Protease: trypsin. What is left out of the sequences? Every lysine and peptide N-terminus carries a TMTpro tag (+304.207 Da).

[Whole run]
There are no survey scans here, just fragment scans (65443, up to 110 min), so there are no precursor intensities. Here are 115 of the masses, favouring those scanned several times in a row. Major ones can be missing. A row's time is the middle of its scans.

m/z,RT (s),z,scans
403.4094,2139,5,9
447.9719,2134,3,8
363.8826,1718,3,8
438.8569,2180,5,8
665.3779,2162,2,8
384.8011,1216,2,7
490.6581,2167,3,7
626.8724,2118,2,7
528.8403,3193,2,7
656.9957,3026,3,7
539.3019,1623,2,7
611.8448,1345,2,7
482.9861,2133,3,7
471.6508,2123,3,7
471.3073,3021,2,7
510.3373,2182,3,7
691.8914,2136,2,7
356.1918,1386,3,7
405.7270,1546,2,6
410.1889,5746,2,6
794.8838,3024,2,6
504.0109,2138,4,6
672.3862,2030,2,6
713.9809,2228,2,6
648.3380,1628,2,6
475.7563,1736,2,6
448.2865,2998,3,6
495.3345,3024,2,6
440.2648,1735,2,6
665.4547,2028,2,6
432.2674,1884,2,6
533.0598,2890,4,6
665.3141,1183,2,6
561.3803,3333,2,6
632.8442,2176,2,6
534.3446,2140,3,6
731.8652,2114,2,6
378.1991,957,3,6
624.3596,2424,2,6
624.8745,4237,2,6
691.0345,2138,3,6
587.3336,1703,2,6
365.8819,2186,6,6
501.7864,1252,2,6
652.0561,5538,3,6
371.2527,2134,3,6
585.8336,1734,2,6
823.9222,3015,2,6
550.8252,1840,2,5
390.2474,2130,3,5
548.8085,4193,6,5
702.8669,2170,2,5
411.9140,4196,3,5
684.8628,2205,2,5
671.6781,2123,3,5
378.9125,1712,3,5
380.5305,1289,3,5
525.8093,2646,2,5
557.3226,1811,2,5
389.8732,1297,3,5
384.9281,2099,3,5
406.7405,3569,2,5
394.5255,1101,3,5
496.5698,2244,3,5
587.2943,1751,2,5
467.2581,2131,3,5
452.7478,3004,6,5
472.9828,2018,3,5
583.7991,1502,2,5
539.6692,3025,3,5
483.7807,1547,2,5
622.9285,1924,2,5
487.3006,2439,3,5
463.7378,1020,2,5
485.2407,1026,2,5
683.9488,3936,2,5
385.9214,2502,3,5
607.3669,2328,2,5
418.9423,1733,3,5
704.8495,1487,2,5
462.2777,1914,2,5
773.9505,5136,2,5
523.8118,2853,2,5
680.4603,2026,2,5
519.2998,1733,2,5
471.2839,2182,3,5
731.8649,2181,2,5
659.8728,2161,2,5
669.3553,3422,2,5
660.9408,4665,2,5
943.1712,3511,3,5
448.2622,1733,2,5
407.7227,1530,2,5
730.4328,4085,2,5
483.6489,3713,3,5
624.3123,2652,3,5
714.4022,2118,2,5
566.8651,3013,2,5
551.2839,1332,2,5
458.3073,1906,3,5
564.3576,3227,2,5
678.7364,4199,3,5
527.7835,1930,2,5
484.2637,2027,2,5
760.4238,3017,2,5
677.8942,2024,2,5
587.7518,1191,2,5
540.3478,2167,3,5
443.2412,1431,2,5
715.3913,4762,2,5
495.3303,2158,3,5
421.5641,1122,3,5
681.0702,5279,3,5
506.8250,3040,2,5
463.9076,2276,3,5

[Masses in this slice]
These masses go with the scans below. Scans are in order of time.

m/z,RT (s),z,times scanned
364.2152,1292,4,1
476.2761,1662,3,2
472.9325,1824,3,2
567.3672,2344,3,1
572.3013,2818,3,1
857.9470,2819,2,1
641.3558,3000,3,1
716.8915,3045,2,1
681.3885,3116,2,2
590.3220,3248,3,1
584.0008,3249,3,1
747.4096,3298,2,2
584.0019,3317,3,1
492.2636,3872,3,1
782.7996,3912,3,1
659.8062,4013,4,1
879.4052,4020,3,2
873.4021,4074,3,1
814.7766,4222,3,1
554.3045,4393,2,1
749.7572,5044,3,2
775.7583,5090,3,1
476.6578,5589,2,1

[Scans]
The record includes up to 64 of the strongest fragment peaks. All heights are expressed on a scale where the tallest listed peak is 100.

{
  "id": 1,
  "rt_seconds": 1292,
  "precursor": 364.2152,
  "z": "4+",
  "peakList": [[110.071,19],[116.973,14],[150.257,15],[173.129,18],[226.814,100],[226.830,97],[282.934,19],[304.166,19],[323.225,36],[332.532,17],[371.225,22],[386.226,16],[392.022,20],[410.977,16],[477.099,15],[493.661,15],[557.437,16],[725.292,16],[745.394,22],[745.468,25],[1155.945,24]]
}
Assignment: no reliable match

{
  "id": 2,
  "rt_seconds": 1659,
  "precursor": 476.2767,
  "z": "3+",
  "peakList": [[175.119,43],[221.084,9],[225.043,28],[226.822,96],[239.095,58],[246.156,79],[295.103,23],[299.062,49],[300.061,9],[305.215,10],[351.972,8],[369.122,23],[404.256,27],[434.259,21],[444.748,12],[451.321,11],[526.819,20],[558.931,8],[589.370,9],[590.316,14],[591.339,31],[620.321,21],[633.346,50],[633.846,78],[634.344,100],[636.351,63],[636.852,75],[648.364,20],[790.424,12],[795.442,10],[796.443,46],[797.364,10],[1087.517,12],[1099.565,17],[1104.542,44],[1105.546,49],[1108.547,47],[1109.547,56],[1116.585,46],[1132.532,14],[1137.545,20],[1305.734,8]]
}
Assignment: EADKEAR
Confidence: confident
Matched peaks: 246.156 y2; 175.119 y1; 591.339 b5 2+; 404.256 y4 2+; 620.321 b3; 434.259 b1; 526.819 b4 2+; 305.215 cleaved tag

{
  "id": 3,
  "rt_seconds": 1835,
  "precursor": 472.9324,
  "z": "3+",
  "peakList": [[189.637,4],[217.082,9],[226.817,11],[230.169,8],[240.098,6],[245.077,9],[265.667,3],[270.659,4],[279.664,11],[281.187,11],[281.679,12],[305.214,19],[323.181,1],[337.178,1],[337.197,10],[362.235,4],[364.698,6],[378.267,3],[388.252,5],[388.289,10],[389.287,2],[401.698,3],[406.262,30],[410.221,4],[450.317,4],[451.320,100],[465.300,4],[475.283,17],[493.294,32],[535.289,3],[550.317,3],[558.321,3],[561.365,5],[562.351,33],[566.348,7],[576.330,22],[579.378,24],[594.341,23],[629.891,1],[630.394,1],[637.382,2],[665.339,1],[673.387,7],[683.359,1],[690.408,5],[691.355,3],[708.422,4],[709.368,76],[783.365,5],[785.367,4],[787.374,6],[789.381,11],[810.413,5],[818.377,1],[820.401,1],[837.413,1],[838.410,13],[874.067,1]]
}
Assignment: TSTDEQK
Confidence: confident
Matched peaks: 451.320 y1; 709.368 b4; 562.351 y2-NH3; 493.294 b2; 406.262 b1; 579.378 y2; 594.341 b3; 576.330 b3-H2O; 305.214 cleaved tag; 475.283 b2-H2O; 838.410 b5; 281.679 y2-NH3 2+; 245.077 int. DE; 217.082 int. TD; 566.348 a3; 810.413 a5; 690.408 y3-H2O; 561.365 y2-H2O; 465.300 a2; 708.422 y3; 378.267 a1; 691.355 b4-H2O; 820.401 b5-H2O

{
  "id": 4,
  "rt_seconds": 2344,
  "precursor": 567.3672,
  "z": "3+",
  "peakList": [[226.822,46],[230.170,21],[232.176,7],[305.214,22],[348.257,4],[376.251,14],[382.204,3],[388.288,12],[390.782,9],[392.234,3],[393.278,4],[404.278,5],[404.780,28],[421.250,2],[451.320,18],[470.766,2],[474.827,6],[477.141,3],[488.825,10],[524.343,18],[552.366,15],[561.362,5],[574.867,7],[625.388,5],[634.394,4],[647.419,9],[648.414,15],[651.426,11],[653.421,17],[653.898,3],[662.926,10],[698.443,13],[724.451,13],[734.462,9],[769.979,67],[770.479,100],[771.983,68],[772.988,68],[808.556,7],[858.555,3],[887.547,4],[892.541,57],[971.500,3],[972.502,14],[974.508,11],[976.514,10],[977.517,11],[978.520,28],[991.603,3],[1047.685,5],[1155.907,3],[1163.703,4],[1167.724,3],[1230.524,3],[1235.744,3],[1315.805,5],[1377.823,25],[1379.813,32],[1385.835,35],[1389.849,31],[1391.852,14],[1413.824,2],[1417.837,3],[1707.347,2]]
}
Assignment: AKPAATTK
Confidence: confident
Matched peaks: 892.541 y6; 404.780 b2 2+; 305.214 cleaved tag; 524.343 b5 2+; 451.320 y1; 552.366 y2; 376.251 b1; 724.451 y4; 488.825 b4 2+; 662.926 y7 2+; 574.867 b6 2+; 808.556 b2; 561.362 precursor-H2O 3+; 1047.685 b5; 625.388 b7 2+; 348.257 a1

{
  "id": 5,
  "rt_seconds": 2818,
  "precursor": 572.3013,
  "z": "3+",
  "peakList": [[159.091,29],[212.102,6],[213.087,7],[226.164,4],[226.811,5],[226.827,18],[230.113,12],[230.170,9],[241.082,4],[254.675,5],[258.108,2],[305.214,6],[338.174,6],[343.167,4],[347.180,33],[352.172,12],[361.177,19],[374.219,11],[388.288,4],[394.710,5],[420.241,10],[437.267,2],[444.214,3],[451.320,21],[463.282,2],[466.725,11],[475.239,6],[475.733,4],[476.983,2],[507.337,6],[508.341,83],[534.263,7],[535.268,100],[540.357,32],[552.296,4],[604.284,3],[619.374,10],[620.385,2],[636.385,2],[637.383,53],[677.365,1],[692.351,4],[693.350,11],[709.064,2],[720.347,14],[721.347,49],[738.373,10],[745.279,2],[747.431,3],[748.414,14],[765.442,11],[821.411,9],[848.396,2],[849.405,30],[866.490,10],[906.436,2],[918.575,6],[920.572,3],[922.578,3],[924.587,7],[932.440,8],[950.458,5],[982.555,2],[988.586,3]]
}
Assignment: DDWQTQEGK
Confidence: confident
Matched peaks: 535.268 b2; 508.341 y2; 637.383 y3; 721.347 b3; 849.405 b4; 159.091 imm(W); 451.320 y1; 748.414 y4-NH3; 230.113 int. QT; 765.442 y4; 693.350 a3; 374.219 y4-H2O 2+; 866.490 y5; 420.241 b1; 619.374 y3-H2O; 821.411 a4; 932.440 b5-H2O; 212.102 int. QT-H2O; 305.214 cleaved tag; 254.675 y2 2+; 950.458 b5; 226.164 y1 2+; 747.431 y4-H2O; 258.108 int. QE

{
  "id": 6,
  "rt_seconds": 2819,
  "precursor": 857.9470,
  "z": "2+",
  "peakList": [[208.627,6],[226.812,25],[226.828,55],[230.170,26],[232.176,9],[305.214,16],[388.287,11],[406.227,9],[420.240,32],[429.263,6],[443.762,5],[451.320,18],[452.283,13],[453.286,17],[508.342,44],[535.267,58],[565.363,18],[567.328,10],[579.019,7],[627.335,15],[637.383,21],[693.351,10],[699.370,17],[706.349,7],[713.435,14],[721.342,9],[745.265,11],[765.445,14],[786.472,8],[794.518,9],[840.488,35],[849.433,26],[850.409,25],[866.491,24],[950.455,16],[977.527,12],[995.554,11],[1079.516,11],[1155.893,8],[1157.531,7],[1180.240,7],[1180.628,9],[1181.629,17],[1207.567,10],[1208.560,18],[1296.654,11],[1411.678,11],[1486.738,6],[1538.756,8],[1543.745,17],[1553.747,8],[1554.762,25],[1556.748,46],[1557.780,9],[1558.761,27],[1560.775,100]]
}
The same neutral mass as scan 5, at another charge and at about the same time. Recurring here: that scan's b2, b3, b5, y1, y2, y3, y4 and y5.
Assignment: DDWQTQEGK
Confidence: confident
Matched peaks: 535.267 b2; 508.342 y2; 420.240 b1; 849.433 precursor-NH3 2+; 866.491 y5; 637.383 y3; 451.320 y1; 305.214 cleaved tag; 950.455 b5; 765.445 y4; 977.527 y6-NH3; 1207.567 b7; 693.351 a3; 1180.628 y7; 721.342 b3

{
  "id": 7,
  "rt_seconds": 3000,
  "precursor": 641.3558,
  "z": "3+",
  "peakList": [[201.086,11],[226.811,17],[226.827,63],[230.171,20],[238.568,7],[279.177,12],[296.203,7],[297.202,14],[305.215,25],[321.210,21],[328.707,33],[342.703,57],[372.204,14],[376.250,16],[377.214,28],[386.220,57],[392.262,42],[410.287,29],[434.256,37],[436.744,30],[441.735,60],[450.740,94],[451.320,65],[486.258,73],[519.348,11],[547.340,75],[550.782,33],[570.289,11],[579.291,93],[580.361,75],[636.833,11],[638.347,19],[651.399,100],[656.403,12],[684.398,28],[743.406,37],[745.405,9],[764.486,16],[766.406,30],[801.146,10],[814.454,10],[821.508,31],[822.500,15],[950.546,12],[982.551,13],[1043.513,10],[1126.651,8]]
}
Assignment: ELHSEAEGLAEK as its M+1 isotope
Confidence: confident
Matched peaks: 651.399 y3; 450.740 b5 2+; 579.291 b8 2+; 547.340 b2; 580.361 y2; 486.258 b6 2+; 451.320 y1; 441.735 b5-H2O 2+; 342.703 b3 2+; 386.220 b4 2+; 434.256 b1; 550.782 b7 2+; 821.508 y5; 684.398 b3; 377.214 b4-H2O 2+; 305.215 cleaved tag; 764.486 y4; 950.546 y6; 656.403 a3; 519.348 a2; 201.086 int. EA; 570.289 b8-H2O 2+

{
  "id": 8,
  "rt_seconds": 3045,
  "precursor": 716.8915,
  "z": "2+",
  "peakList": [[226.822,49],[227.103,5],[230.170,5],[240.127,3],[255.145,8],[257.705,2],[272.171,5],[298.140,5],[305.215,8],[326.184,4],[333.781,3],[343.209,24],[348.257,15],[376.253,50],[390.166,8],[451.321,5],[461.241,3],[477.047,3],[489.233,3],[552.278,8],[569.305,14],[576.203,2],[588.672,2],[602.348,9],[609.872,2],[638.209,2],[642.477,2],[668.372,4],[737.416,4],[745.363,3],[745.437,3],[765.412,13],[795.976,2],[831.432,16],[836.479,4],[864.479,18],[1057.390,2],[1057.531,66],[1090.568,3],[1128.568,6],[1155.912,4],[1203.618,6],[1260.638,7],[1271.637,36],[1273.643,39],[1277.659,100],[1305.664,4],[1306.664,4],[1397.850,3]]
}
Assignment: APEYVPEAPR
Confidence: confident
Matched peaks: 1057.531 y9; 376.253 b1; 343.209 y3; 864.479 b5; 831.432 y7; 348.257 a1; 569.305 y5; 765.412 b4; 602.348 b3; 255.145 y2-NH3; 305.215 cleaved tag; 552.278 y5-NH3; 390.166 int. PEY; 272.171 y2; 227.103 int. PE; 298.140 int. PEA; 326.184 y3-NH3; 668.372 y6; 836.479 a5; 737.416 a4; 489.233 int. PEYV; 1090.568 b7

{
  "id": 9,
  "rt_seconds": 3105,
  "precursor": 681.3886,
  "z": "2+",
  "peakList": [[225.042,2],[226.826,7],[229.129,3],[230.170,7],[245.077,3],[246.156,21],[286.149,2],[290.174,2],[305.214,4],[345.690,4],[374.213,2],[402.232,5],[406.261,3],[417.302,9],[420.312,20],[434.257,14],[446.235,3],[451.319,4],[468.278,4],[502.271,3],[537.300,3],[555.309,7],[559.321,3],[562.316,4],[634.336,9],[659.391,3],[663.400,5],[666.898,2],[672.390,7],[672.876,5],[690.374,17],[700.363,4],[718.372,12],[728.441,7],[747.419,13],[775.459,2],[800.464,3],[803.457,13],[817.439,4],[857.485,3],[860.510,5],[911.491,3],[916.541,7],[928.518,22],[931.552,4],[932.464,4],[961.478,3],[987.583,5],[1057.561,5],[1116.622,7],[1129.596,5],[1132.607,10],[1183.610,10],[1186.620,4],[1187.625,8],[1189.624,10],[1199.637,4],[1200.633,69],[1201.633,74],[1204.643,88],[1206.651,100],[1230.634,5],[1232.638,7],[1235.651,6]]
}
Assignment: EQQLLAEAR
Confidence: confident
Matched peaks: 928.518 y8; 246.156 y2; 690.374 b3; 434.257 b1; 803.457 b4; 916.541 b5; 1116.622 b7; 672.390 precursor-H2O 2+; 987.583 b6; 672.876 precursor-NH3 2+; 562.316 b2; 305.214 cleaved tag; 229.129 y2-NH3; 446.235 y4; 406.261 a1; 800.464 y7; 559.321 y5; 911.491 y8-NH3; 775.459 a4
Likely interfering peptide: EAEIIAQAGR/2 at m/z 681.39, with 502.271 y5; 634.336 b3; 728.441 y7; 747.419 b4; 857.485 y8; 860.510 b5

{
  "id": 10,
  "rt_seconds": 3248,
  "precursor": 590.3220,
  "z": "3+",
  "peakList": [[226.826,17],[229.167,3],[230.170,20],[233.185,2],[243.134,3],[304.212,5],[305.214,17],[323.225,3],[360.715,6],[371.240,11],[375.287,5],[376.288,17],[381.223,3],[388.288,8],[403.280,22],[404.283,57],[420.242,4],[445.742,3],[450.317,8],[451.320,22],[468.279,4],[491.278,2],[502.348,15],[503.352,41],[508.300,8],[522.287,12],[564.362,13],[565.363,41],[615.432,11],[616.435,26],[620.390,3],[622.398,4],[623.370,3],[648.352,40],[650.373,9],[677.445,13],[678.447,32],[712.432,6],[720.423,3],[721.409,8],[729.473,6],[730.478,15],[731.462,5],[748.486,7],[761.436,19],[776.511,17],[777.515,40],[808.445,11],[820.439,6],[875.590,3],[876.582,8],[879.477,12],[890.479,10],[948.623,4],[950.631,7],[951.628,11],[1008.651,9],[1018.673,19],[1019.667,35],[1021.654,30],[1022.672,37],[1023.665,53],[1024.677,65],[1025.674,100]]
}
Assignment: DLDLEASAAAHPVR
Confidence: fairly confident
Matched peaks: 648.352 b3; 761.436 b4; 305.214 cleaved tag; 879.477 y9; 808.445 y8; 371.240 y3; 890.479 b5; 650.373 y6; 721.409 y7; 508.300 y4; 420.242 b1

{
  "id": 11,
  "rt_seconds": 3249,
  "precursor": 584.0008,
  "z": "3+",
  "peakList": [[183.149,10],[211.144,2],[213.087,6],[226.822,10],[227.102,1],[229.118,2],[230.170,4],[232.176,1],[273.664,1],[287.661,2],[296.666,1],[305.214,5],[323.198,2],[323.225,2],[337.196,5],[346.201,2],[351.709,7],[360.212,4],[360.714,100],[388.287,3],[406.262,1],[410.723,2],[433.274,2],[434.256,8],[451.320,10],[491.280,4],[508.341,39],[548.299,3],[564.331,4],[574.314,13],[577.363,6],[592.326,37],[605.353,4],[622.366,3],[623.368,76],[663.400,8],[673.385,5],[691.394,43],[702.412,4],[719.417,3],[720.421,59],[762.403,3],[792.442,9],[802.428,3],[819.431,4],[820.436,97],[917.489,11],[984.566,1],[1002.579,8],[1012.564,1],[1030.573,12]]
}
Assignment: EGTVEPLPN(+0.98)GK
Confidence: confident
Matched peaks: 360.714 y4 2+; 820.436 b5; 623.368 y3; 720.421 y4; 691.394 b4; 508.341 y2; 592.326 b3; 574.314 b3-H2O; 1030.573 b7; 917.489 b6; 183.149 int. PL-CO; 451.320 y1; 792.442 a5; 434.256 b1; 1002.579 a7; 663.400 a4; 213.087 int. PN(+0.98); 305.214 cleaved tag; 673.385 b4-H2O; 605.353 y3-H2O; 491.280 b2; 702.412 y4-H2O; 564.331 a3; 802.428 b5-H2O; 229.118 int. VE; 211.144 int. PL; 406.262 a1; 1012.564 b7-H2O; 227.102 int. EP

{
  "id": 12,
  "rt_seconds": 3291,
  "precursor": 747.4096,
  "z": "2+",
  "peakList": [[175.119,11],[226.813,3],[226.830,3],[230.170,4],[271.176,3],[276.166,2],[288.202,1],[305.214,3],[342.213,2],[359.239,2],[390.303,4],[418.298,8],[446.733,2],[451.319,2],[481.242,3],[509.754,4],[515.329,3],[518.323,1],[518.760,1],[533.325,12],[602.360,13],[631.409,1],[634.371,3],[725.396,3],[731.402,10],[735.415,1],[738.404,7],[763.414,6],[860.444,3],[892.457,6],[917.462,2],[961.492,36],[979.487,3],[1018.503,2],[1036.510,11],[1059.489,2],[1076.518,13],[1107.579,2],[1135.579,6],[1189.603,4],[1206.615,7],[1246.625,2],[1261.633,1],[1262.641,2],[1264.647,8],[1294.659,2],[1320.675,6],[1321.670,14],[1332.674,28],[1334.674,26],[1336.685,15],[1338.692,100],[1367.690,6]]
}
Assignment: LDTEESGVALR
Confidence: confident
Matched peaks: 961.492 y9; 602.360 y6; 1076.518 y10; 533.325 b2; 1036.510 b7; 175.119 y1; 731.402 y7; 418.298 b1; 738.404 precursor-H2O 2+; 1206.615 b9; 763.414 b4; 1135.579 b8; 892.457 b5; 390.303 a1; 305.214 cleaved tag; 271.176 y2-NH3; 979.487 b6; 860.444 y8; 515.329 y5; 634.371 b3; 342.213 y3-NH3; 359.239 y3; 1018.503 b7-H2O; 1059.489 y10-NH3; 1107.579 a8; 288.202 y2; 735.415 a4

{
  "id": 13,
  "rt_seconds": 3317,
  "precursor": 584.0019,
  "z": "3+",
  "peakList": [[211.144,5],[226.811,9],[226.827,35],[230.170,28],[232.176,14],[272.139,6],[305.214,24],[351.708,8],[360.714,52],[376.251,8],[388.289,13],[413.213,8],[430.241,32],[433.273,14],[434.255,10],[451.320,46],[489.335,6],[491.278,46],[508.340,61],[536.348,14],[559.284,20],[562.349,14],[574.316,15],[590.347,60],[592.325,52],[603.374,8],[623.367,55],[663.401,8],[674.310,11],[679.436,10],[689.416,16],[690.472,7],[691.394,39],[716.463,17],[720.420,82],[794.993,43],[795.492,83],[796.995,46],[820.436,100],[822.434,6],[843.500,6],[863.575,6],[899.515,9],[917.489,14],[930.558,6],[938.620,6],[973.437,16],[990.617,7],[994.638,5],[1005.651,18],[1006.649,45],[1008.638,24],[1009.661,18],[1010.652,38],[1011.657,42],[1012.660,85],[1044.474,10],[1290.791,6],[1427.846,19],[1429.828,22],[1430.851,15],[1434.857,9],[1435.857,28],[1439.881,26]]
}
Same precursor as scan 11. The peaks in common include that scan's b4, b5, b6, y1, y2, y3, y4 and y4 2+.
Assignment: EGTVEPLPN(+0.98)GK
Confidence: confident
Matched peaks: 820.436 b5; 720.420 y4; 508.340 y2; 623.367 y3; 592.325 b3; 360.714 y4 2+; 491.278 b2; 451.320 y1; 691.394 b4; 305.214 cleaved tag; 574.316 b3-H2O; 917.489 b6; 434.255 b1; 663.401 a4; 930.558 y6

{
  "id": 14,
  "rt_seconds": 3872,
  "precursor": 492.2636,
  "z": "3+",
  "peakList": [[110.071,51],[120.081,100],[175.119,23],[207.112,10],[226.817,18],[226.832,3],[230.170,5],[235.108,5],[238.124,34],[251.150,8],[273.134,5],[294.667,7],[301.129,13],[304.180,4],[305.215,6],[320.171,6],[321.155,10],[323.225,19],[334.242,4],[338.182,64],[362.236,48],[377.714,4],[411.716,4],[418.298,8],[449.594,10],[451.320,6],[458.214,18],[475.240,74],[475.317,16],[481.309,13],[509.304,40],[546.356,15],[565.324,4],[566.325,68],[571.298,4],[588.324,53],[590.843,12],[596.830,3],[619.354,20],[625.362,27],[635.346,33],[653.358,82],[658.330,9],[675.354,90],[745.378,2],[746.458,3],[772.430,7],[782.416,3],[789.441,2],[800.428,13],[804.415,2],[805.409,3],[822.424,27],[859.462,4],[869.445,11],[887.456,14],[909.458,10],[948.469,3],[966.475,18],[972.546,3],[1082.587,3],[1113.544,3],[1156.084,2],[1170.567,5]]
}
Assignment: GFGSFSLHYR
Confidence: confident
Matched peaks: 120.081 imm(F); 675.354 y5; 653.358 b4; 475.240 y3; 566.325 b3; 338.182 y2; 588.324 y4; 110.071 imm(H); 362.236 b1; 509.304 b2; 238.124 y3 2+; 635.346 b4-H2O; 625.362 a4; 822.424 y6; 175.119 y1; 458.214 y3-NH3; 966.475 y8; 887.456 b6; 800.428 b5; 481.309 a2; 301.129 int. HY; 869.445 b6-H2O; 321.155 y2-NH3; 909.458 y7; 207.112 int. SF-CO; 658.330 y5-NH3; 251.150 int. LH; 772.430 a5; 294.667 y4 2+; 305.215 cleaved tag; 320.171 y2-H2O; 235.108 int. SF; 273.134 int. HY-CO; 571.298 y4-NH3; 411.716 y6 2+; 859.462 a6; 334.242 a1; 1113.544 y9; 782.416 b5-H2O; 948.469 y8-H2O; 804.415 y6-H2O

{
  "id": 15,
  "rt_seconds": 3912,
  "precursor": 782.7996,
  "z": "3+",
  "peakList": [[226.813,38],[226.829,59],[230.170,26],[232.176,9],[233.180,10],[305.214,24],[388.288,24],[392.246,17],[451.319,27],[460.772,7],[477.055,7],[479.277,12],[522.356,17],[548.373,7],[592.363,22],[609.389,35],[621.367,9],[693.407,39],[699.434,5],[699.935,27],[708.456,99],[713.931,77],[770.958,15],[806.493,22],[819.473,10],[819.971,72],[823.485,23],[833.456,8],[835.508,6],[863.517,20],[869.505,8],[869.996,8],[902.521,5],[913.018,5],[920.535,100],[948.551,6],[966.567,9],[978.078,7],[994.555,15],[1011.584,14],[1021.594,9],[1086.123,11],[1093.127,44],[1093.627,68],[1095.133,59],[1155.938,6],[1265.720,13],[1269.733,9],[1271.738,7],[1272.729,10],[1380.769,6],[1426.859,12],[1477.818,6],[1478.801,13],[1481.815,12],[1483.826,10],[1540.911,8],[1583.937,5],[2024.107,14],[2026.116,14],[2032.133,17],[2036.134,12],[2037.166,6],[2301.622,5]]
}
Assignment: SSLTIGMKPN(+0.98)VSAK
Confidence: confident
Matched peaks: 920.535 y6; 708.456 y4; 713.931 b8 2+; 819.971 b10 2+; 693.407 b4; 609.389 y3; 451.319 y1; 305.214 cleaved tag; 823.485 y5; 806.493 b5; 592.363 b3; 863.517 b6; 522.356 y2; 392.246 b1; 994.555 b7; 770.958 y9 2+; 1426.859 b8; 479.277 b2; 621.367 int. GMK; 1540.911 y9; 869.505 b11 2+; 460.772 y6 2+; 978.078 y13 2+; 902.521 y6-H2O; 913.018 b12 2+

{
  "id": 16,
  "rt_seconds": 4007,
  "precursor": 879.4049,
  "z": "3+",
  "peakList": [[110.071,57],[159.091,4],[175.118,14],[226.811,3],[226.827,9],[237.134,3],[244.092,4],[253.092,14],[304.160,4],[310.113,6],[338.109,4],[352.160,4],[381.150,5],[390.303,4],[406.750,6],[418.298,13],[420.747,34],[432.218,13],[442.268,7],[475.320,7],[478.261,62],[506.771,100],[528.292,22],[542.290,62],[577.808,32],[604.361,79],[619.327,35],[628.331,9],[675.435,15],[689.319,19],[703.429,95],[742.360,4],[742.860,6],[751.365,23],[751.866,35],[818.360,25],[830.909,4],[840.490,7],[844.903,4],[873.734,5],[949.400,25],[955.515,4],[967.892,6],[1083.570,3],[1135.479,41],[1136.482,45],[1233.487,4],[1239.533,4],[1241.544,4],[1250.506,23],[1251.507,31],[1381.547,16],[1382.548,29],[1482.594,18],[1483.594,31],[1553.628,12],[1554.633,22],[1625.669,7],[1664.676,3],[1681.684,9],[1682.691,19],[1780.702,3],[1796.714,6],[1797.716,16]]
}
Assignment: IGEVHDGAATMDWMEQEQER
Confidence: confident
Matched peaks: 506.771 b7 2+; 703.429 b4; 604.361 b3; 478.261 b6 2+; 542.290 b8 2+; 110.071 imm(H); 1136.482 y8 isotope; 1135.479 y8; 751.866 b12 2+ isotope; 619.327 b10-H2O 2+; 420.747 b5 2+; 577.808 b9 2+; 1483.594 y11 isotope; 1251.507 y9 isotope; 949.400 y7; 818.360 y6; 751.365 b12 2+; 1250.506 y9; 689.319 y5; 1482.594 y11; 1381.547 y10; 675.435 a4; 253.092 int. HD; 175.118 y1; 418.298 b1; 432.218 y3; 1553.628 y12; 1681.684 y14; 628.331 b10 2+; 475.320 b2; 840.490 b5; 310.113 int. HDG; 1796.714 y15; 742.860 b12-H2O 2+ isotope; 381.150 int. HDGA; 873.734 precursor-NH3 3+; 742.360 b12-H2O 2+; 390.303 a1; 352.160 int. VHD; 955.515 b6; 304.160 y2; 159.091 imm(W); 1233.487 y9-NH3; 244.092 int. DGA; 1083.570 b8; 237.134 int. VH; 1664.676 y14-NH3

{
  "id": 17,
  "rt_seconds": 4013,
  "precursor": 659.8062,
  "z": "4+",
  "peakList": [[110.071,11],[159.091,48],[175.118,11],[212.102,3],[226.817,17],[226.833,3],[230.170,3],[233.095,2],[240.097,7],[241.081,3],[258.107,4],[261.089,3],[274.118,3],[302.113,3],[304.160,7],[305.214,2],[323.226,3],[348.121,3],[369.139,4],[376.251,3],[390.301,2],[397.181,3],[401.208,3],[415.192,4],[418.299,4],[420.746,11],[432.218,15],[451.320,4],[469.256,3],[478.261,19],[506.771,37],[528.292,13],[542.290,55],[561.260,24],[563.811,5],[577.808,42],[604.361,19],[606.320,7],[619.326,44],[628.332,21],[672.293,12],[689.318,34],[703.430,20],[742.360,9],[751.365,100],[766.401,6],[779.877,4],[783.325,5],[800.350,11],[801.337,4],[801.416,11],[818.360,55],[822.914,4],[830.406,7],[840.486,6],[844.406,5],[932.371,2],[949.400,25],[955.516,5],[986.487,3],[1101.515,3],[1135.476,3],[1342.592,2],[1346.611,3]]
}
Same neutral mass as scan 16, in a different charge state and at about the same time. Recurring here: scan 16's b12 2+, y1, y2, y3, y5, y6, y7 and y8.
Assignment: IGEVHDGAATMDWMEQEQER
Confidence: confident
Matched peaks: 751.365 b12 2+; 542.290 b8 2+; 818.360 y6; 159.091 imm(W); 619.326 b10-H2O 2+; 577.808 b9 2+; 506.771 b7 2+; 689.318 y5; 949.400 y7; 561.260 y4; 628.332 b10 2+; 703.430 b4; 478.261 b6 2+; 604.361 b3; 432.218 y3; 672.293 y5-NH3; 175.118 y1; 800.350 y6-H2O; 420.746 b5 2+; 110.071 imm(H); 742.360 b12-H2O 2+; 240.097 int. EQ-H2O; 304.160 y2; 840.486 b5; 955.516 b6; 844.406 b13 2+; 258.107 int. EQ; 801.337 y6-NH3; 418.299 b1; 415.192 y3-NH3; 348.121 int. TMD; 302.113 int. DW; 274.118 int. DW-CO; 1135.476 y8; 261.089 int. ME; 469.256 b6-H2O 2+; 390.301 a1; 932.371 y7-NH3; 305.214 cleaved tag; 233.095 int. TM

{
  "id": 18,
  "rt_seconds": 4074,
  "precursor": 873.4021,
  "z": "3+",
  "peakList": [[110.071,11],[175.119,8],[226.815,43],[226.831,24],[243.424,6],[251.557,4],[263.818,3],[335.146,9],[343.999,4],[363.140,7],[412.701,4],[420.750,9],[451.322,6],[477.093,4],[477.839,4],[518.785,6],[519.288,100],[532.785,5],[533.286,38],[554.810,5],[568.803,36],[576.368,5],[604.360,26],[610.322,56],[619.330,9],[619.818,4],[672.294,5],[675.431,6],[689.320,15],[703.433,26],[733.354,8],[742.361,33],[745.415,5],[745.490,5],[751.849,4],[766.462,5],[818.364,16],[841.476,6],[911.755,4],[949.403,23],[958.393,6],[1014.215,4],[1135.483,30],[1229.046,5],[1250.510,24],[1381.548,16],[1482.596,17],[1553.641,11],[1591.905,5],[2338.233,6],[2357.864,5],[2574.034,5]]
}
Relative to scan 16, the neutral mass is about 18.01 Da lighter. Shared peaks include scan 16's y5, y6, y7, y8, y9, y10, y11 and y12. Shifted by that mass, divided by the ion's charge: that scan's b8 2+ to 533.286, b9 2+ to 568.803, b10 2+ to 619.330, b12 2+ to 742.361.
Assignment: IGEVHD(-18.01)GAATMDWMEQEQER
Confidence: fairly confident
Matched peaks: 610.322 b10-H2O 2+; 533.286 b8 2+; 568.803 b9 2+; 742.361 b12 2+; 1135.483 y8; 604.360 b3; 703.433 b4; 1250.510 y9; 949.403 y7; 1482.596 y11; 818.364 y6; 1381.548 y10; 689.320 y5; 1553.641 y12; 110.071 imm(H); 619.330 b10 2+; 420.750 b5 2+; 175.119 y1; 733.354 b12-H2O 2+; 363.140 int. HD(-18.01)GA; 958.393 y16 2+; 675.431 a4; 672.294 y5-NH3; 576.368 a3

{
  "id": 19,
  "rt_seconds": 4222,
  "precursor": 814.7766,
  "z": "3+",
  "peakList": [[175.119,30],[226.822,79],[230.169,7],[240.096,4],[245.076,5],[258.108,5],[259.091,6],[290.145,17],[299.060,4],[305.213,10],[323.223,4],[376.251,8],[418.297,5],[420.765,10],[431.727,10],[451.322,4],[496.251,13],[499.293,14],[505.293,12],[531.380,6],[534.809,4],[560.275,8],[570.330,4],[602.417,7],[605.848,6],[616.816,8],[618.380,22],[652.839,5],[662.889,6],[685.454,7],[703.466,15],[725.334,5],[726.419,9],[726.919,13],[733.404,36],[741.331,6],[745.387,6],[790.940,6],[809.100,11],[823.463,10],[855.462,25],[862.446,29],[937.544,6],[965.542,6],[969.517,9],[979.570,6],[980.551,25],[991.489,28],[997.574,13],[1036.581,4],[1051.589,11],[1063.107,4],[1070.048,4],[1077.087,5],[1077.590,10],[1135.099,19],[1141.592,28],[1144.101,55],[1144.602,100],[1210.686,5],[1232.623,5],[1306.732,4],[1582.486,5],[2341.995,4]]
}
Assignment: AEIDEEQLAAAPVIIREDR
Confidence: confident
Matched peaks: 733.404 b4; 175.119 y1; 862.446 b5; 991.489 b6; 980.551 y8-NH3; 855.462 y15 2+; 618.380 b3; 290.145 y2; 499.293 y8 2+; 726.919 y13 2+ isotope; 997.574 y8; 505.293 b2; 1051.589 y9-NH3; 809.100 precursor-NH3 3+; 1077.590 b17 2+ isotope; 305.213 cleaved tag; 969.517 y17 2+; 726.419 y13 2+; 376.251 b1; 605.848 y11 2+; 790.940 y14 2+; 979.570 y8-H2O; 259.091 int. EE; 245.076 int. DE; 1210.686 y11; 258.108 int. EQ; 1077.087 b17 2+; 1232.623 b8; 534.809 y9 2+; 570.330 y10 2+; 240.096 int. EQ-H2O

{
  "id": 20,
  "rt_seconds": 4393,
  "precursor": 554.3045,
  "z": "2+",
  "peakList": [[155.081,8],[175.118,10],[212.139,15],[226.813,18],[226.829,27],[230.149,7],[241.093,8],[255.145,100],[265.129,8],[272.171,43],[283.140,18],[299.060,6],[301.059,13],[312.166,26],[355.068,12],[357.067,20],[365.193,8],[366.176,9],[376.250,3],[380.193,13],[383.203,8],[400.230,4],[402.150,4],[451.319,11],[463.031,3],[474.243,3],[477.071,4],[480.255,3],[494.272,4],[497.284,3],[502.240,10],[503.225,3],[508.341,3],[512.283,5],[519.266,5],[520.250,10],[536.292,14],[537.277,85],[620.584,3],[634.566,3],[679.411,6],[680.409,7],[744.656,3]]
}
Assignment: unassigned

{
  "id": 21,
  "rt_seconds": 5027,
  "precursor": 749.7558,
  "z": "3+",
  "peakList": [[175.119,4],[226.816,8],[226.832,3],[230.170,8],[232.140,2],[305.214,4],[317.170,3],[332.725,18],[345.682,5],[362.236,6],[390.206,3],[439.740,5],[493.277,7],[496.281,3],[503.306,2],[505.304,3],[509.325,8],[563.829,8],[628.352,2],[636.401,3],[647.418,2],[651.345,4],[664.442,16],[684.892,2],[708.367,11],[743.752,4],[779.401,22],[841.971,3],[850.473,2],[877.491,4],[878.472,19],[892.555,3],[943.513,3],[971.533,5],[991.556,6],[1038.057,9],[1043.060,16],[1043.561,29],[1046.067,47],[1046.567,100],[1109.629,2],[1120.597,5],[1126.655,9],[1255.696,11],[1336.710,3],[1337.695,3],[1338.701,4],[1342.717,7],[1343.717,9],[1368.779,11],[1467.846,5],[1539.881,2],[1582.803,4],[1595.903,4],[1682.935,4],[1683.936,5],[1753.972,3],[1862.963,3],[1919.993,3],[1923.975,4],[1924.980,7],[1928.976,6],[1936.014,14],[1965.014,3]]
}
Assignment: GMASGAVIESFLDKGR as its M+1 isotope
Confidence: confident
Matched peaks: 779.401 b6; 878.472 b7; 332.725 y3 2+; 664.442 y3; 1255.696 y8; 1368.779 y9; 708.367 b5; 1126.655 y7; 563.829 y7 2+; 493.277 b2; 362.236 b1; 991.556 b8; 1467.846 y10; 1683.936 y13 isotope; 1120.597 b9; 1595.903 y12; 1682.935 y13; 175.119 y1; 651.345 b4; 877.491 y14 2+; 305.214 cleaved tag; 1582.803 b13; 892.555 y5; 1753.972 y14; 841.971 y13 2+; 684.892 y9 2+; 1109.629 y7-NH3; 628.352 y8 2+; 850.473 a7; 647.418 y3-NH3; 232.140 y2

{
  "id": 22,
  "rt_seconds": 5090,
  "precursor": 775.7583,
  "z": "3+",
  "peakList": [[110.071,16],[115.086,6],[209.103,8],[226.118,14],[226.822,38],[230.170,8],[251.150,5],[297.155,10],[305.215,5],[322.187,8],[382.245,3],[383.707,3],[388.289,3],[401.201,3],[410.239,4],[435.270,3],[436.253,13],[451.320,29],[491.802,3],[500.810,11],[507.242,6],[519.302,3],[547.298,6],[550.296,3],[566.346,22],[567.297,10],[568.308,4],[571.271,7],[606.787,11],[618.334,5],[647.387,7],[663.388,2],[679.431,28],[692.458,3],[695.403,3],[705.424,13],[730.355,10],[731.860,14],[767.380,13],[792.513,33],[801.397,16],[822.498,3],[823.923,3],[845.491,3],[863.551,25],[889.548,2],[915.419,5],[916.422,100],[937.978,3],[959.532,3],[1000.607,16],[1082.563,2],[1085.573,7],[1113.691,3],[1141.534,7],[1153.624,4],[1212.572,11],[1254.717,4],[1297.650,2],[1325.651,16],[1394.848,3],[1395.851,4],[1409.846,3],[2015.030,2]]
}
Assignment: MMYADPQALHALLDK
Confidence: confident
Matched peaks: 916.422 b5; 792.513 y4; 451.320 y1; 679.431 y3; 863.551 y5; 566.346 y2; 1000.607 y6; 110.071 imm(H); 801.397 b4; 1325.651 b9; 226.118 int. PQ; 731.860 b10 2+; 705.424 y10 2+; 767.380 b11 2+; 436.253 b1; 500.810 y6 2+; 1212.572 b8; 297.155 int. PQA; 567.297 b2; 730.355 b3; 209.103 int. HA; 322.187 int. ALH; 1141.534 b7; 547.298 int. PQALH; 618.334 int. PQALHA; 251.150 int. LH; 305.215 cleaved tag; 410.239 int. PQAL; 823.923 b12 2+; 1409.846 y10; 937.978 b14 2+; 435.270 int. LHAL; 491.802 y6-H2O 2+; 1113.691 y7

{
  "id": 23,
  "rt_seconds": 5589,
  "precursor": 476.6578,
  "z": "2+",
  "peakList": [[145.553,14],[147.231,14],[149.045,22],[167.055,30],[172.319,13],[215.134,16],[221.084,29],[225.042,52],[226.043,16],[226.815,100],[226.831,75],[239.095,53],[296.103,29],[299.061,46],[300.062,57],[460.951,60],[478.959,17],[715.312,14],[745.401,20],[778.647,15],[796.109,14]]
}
Assignment: no peptide assigned

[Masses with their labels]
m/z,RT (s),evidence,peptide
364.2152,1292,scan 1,unlabelled
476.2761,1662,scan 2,EADKEAR
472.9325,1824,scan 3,TSTDEQK
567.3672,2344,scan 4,AKPAATTK
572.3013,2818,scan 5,DDWQTQEGK
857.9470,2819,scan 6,DDWQTQEGK
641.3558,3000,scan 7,ELHSEAEGLAEK as its M+1 isotope
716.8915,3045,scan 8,APEYVPEAPR
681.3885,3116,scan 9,EQQLLAEAR
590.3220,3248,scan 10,DLDLEASAAAHPVR
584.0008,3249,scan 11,EGTVEPLPN(+0.98)GK
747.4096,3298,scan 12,LDTEESGVALR
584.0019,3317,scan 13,EGTVEPLPN(+0.98)GK
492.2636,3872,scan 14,GFGSFSLHYR
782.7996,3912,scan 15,SSLTIGMKPN(+0.98)VSAK
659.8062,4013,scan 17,IGEVHDGAATMDWMEQEQER
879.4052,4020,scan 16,IGEVHDGAATMDWMEQEQER
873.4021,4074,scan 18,IGEVHD(-18.01)GAATMDWMEQEQER
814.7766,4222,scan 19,AEIDEEQLAAAPVIIREDR
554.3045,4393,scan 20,unlabelled
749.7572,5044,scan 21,GMASGAVIESFLDKGR as its M+1 isotope
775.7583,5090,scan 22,MMYADPQALHALLDK
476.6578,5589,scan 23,unlabelled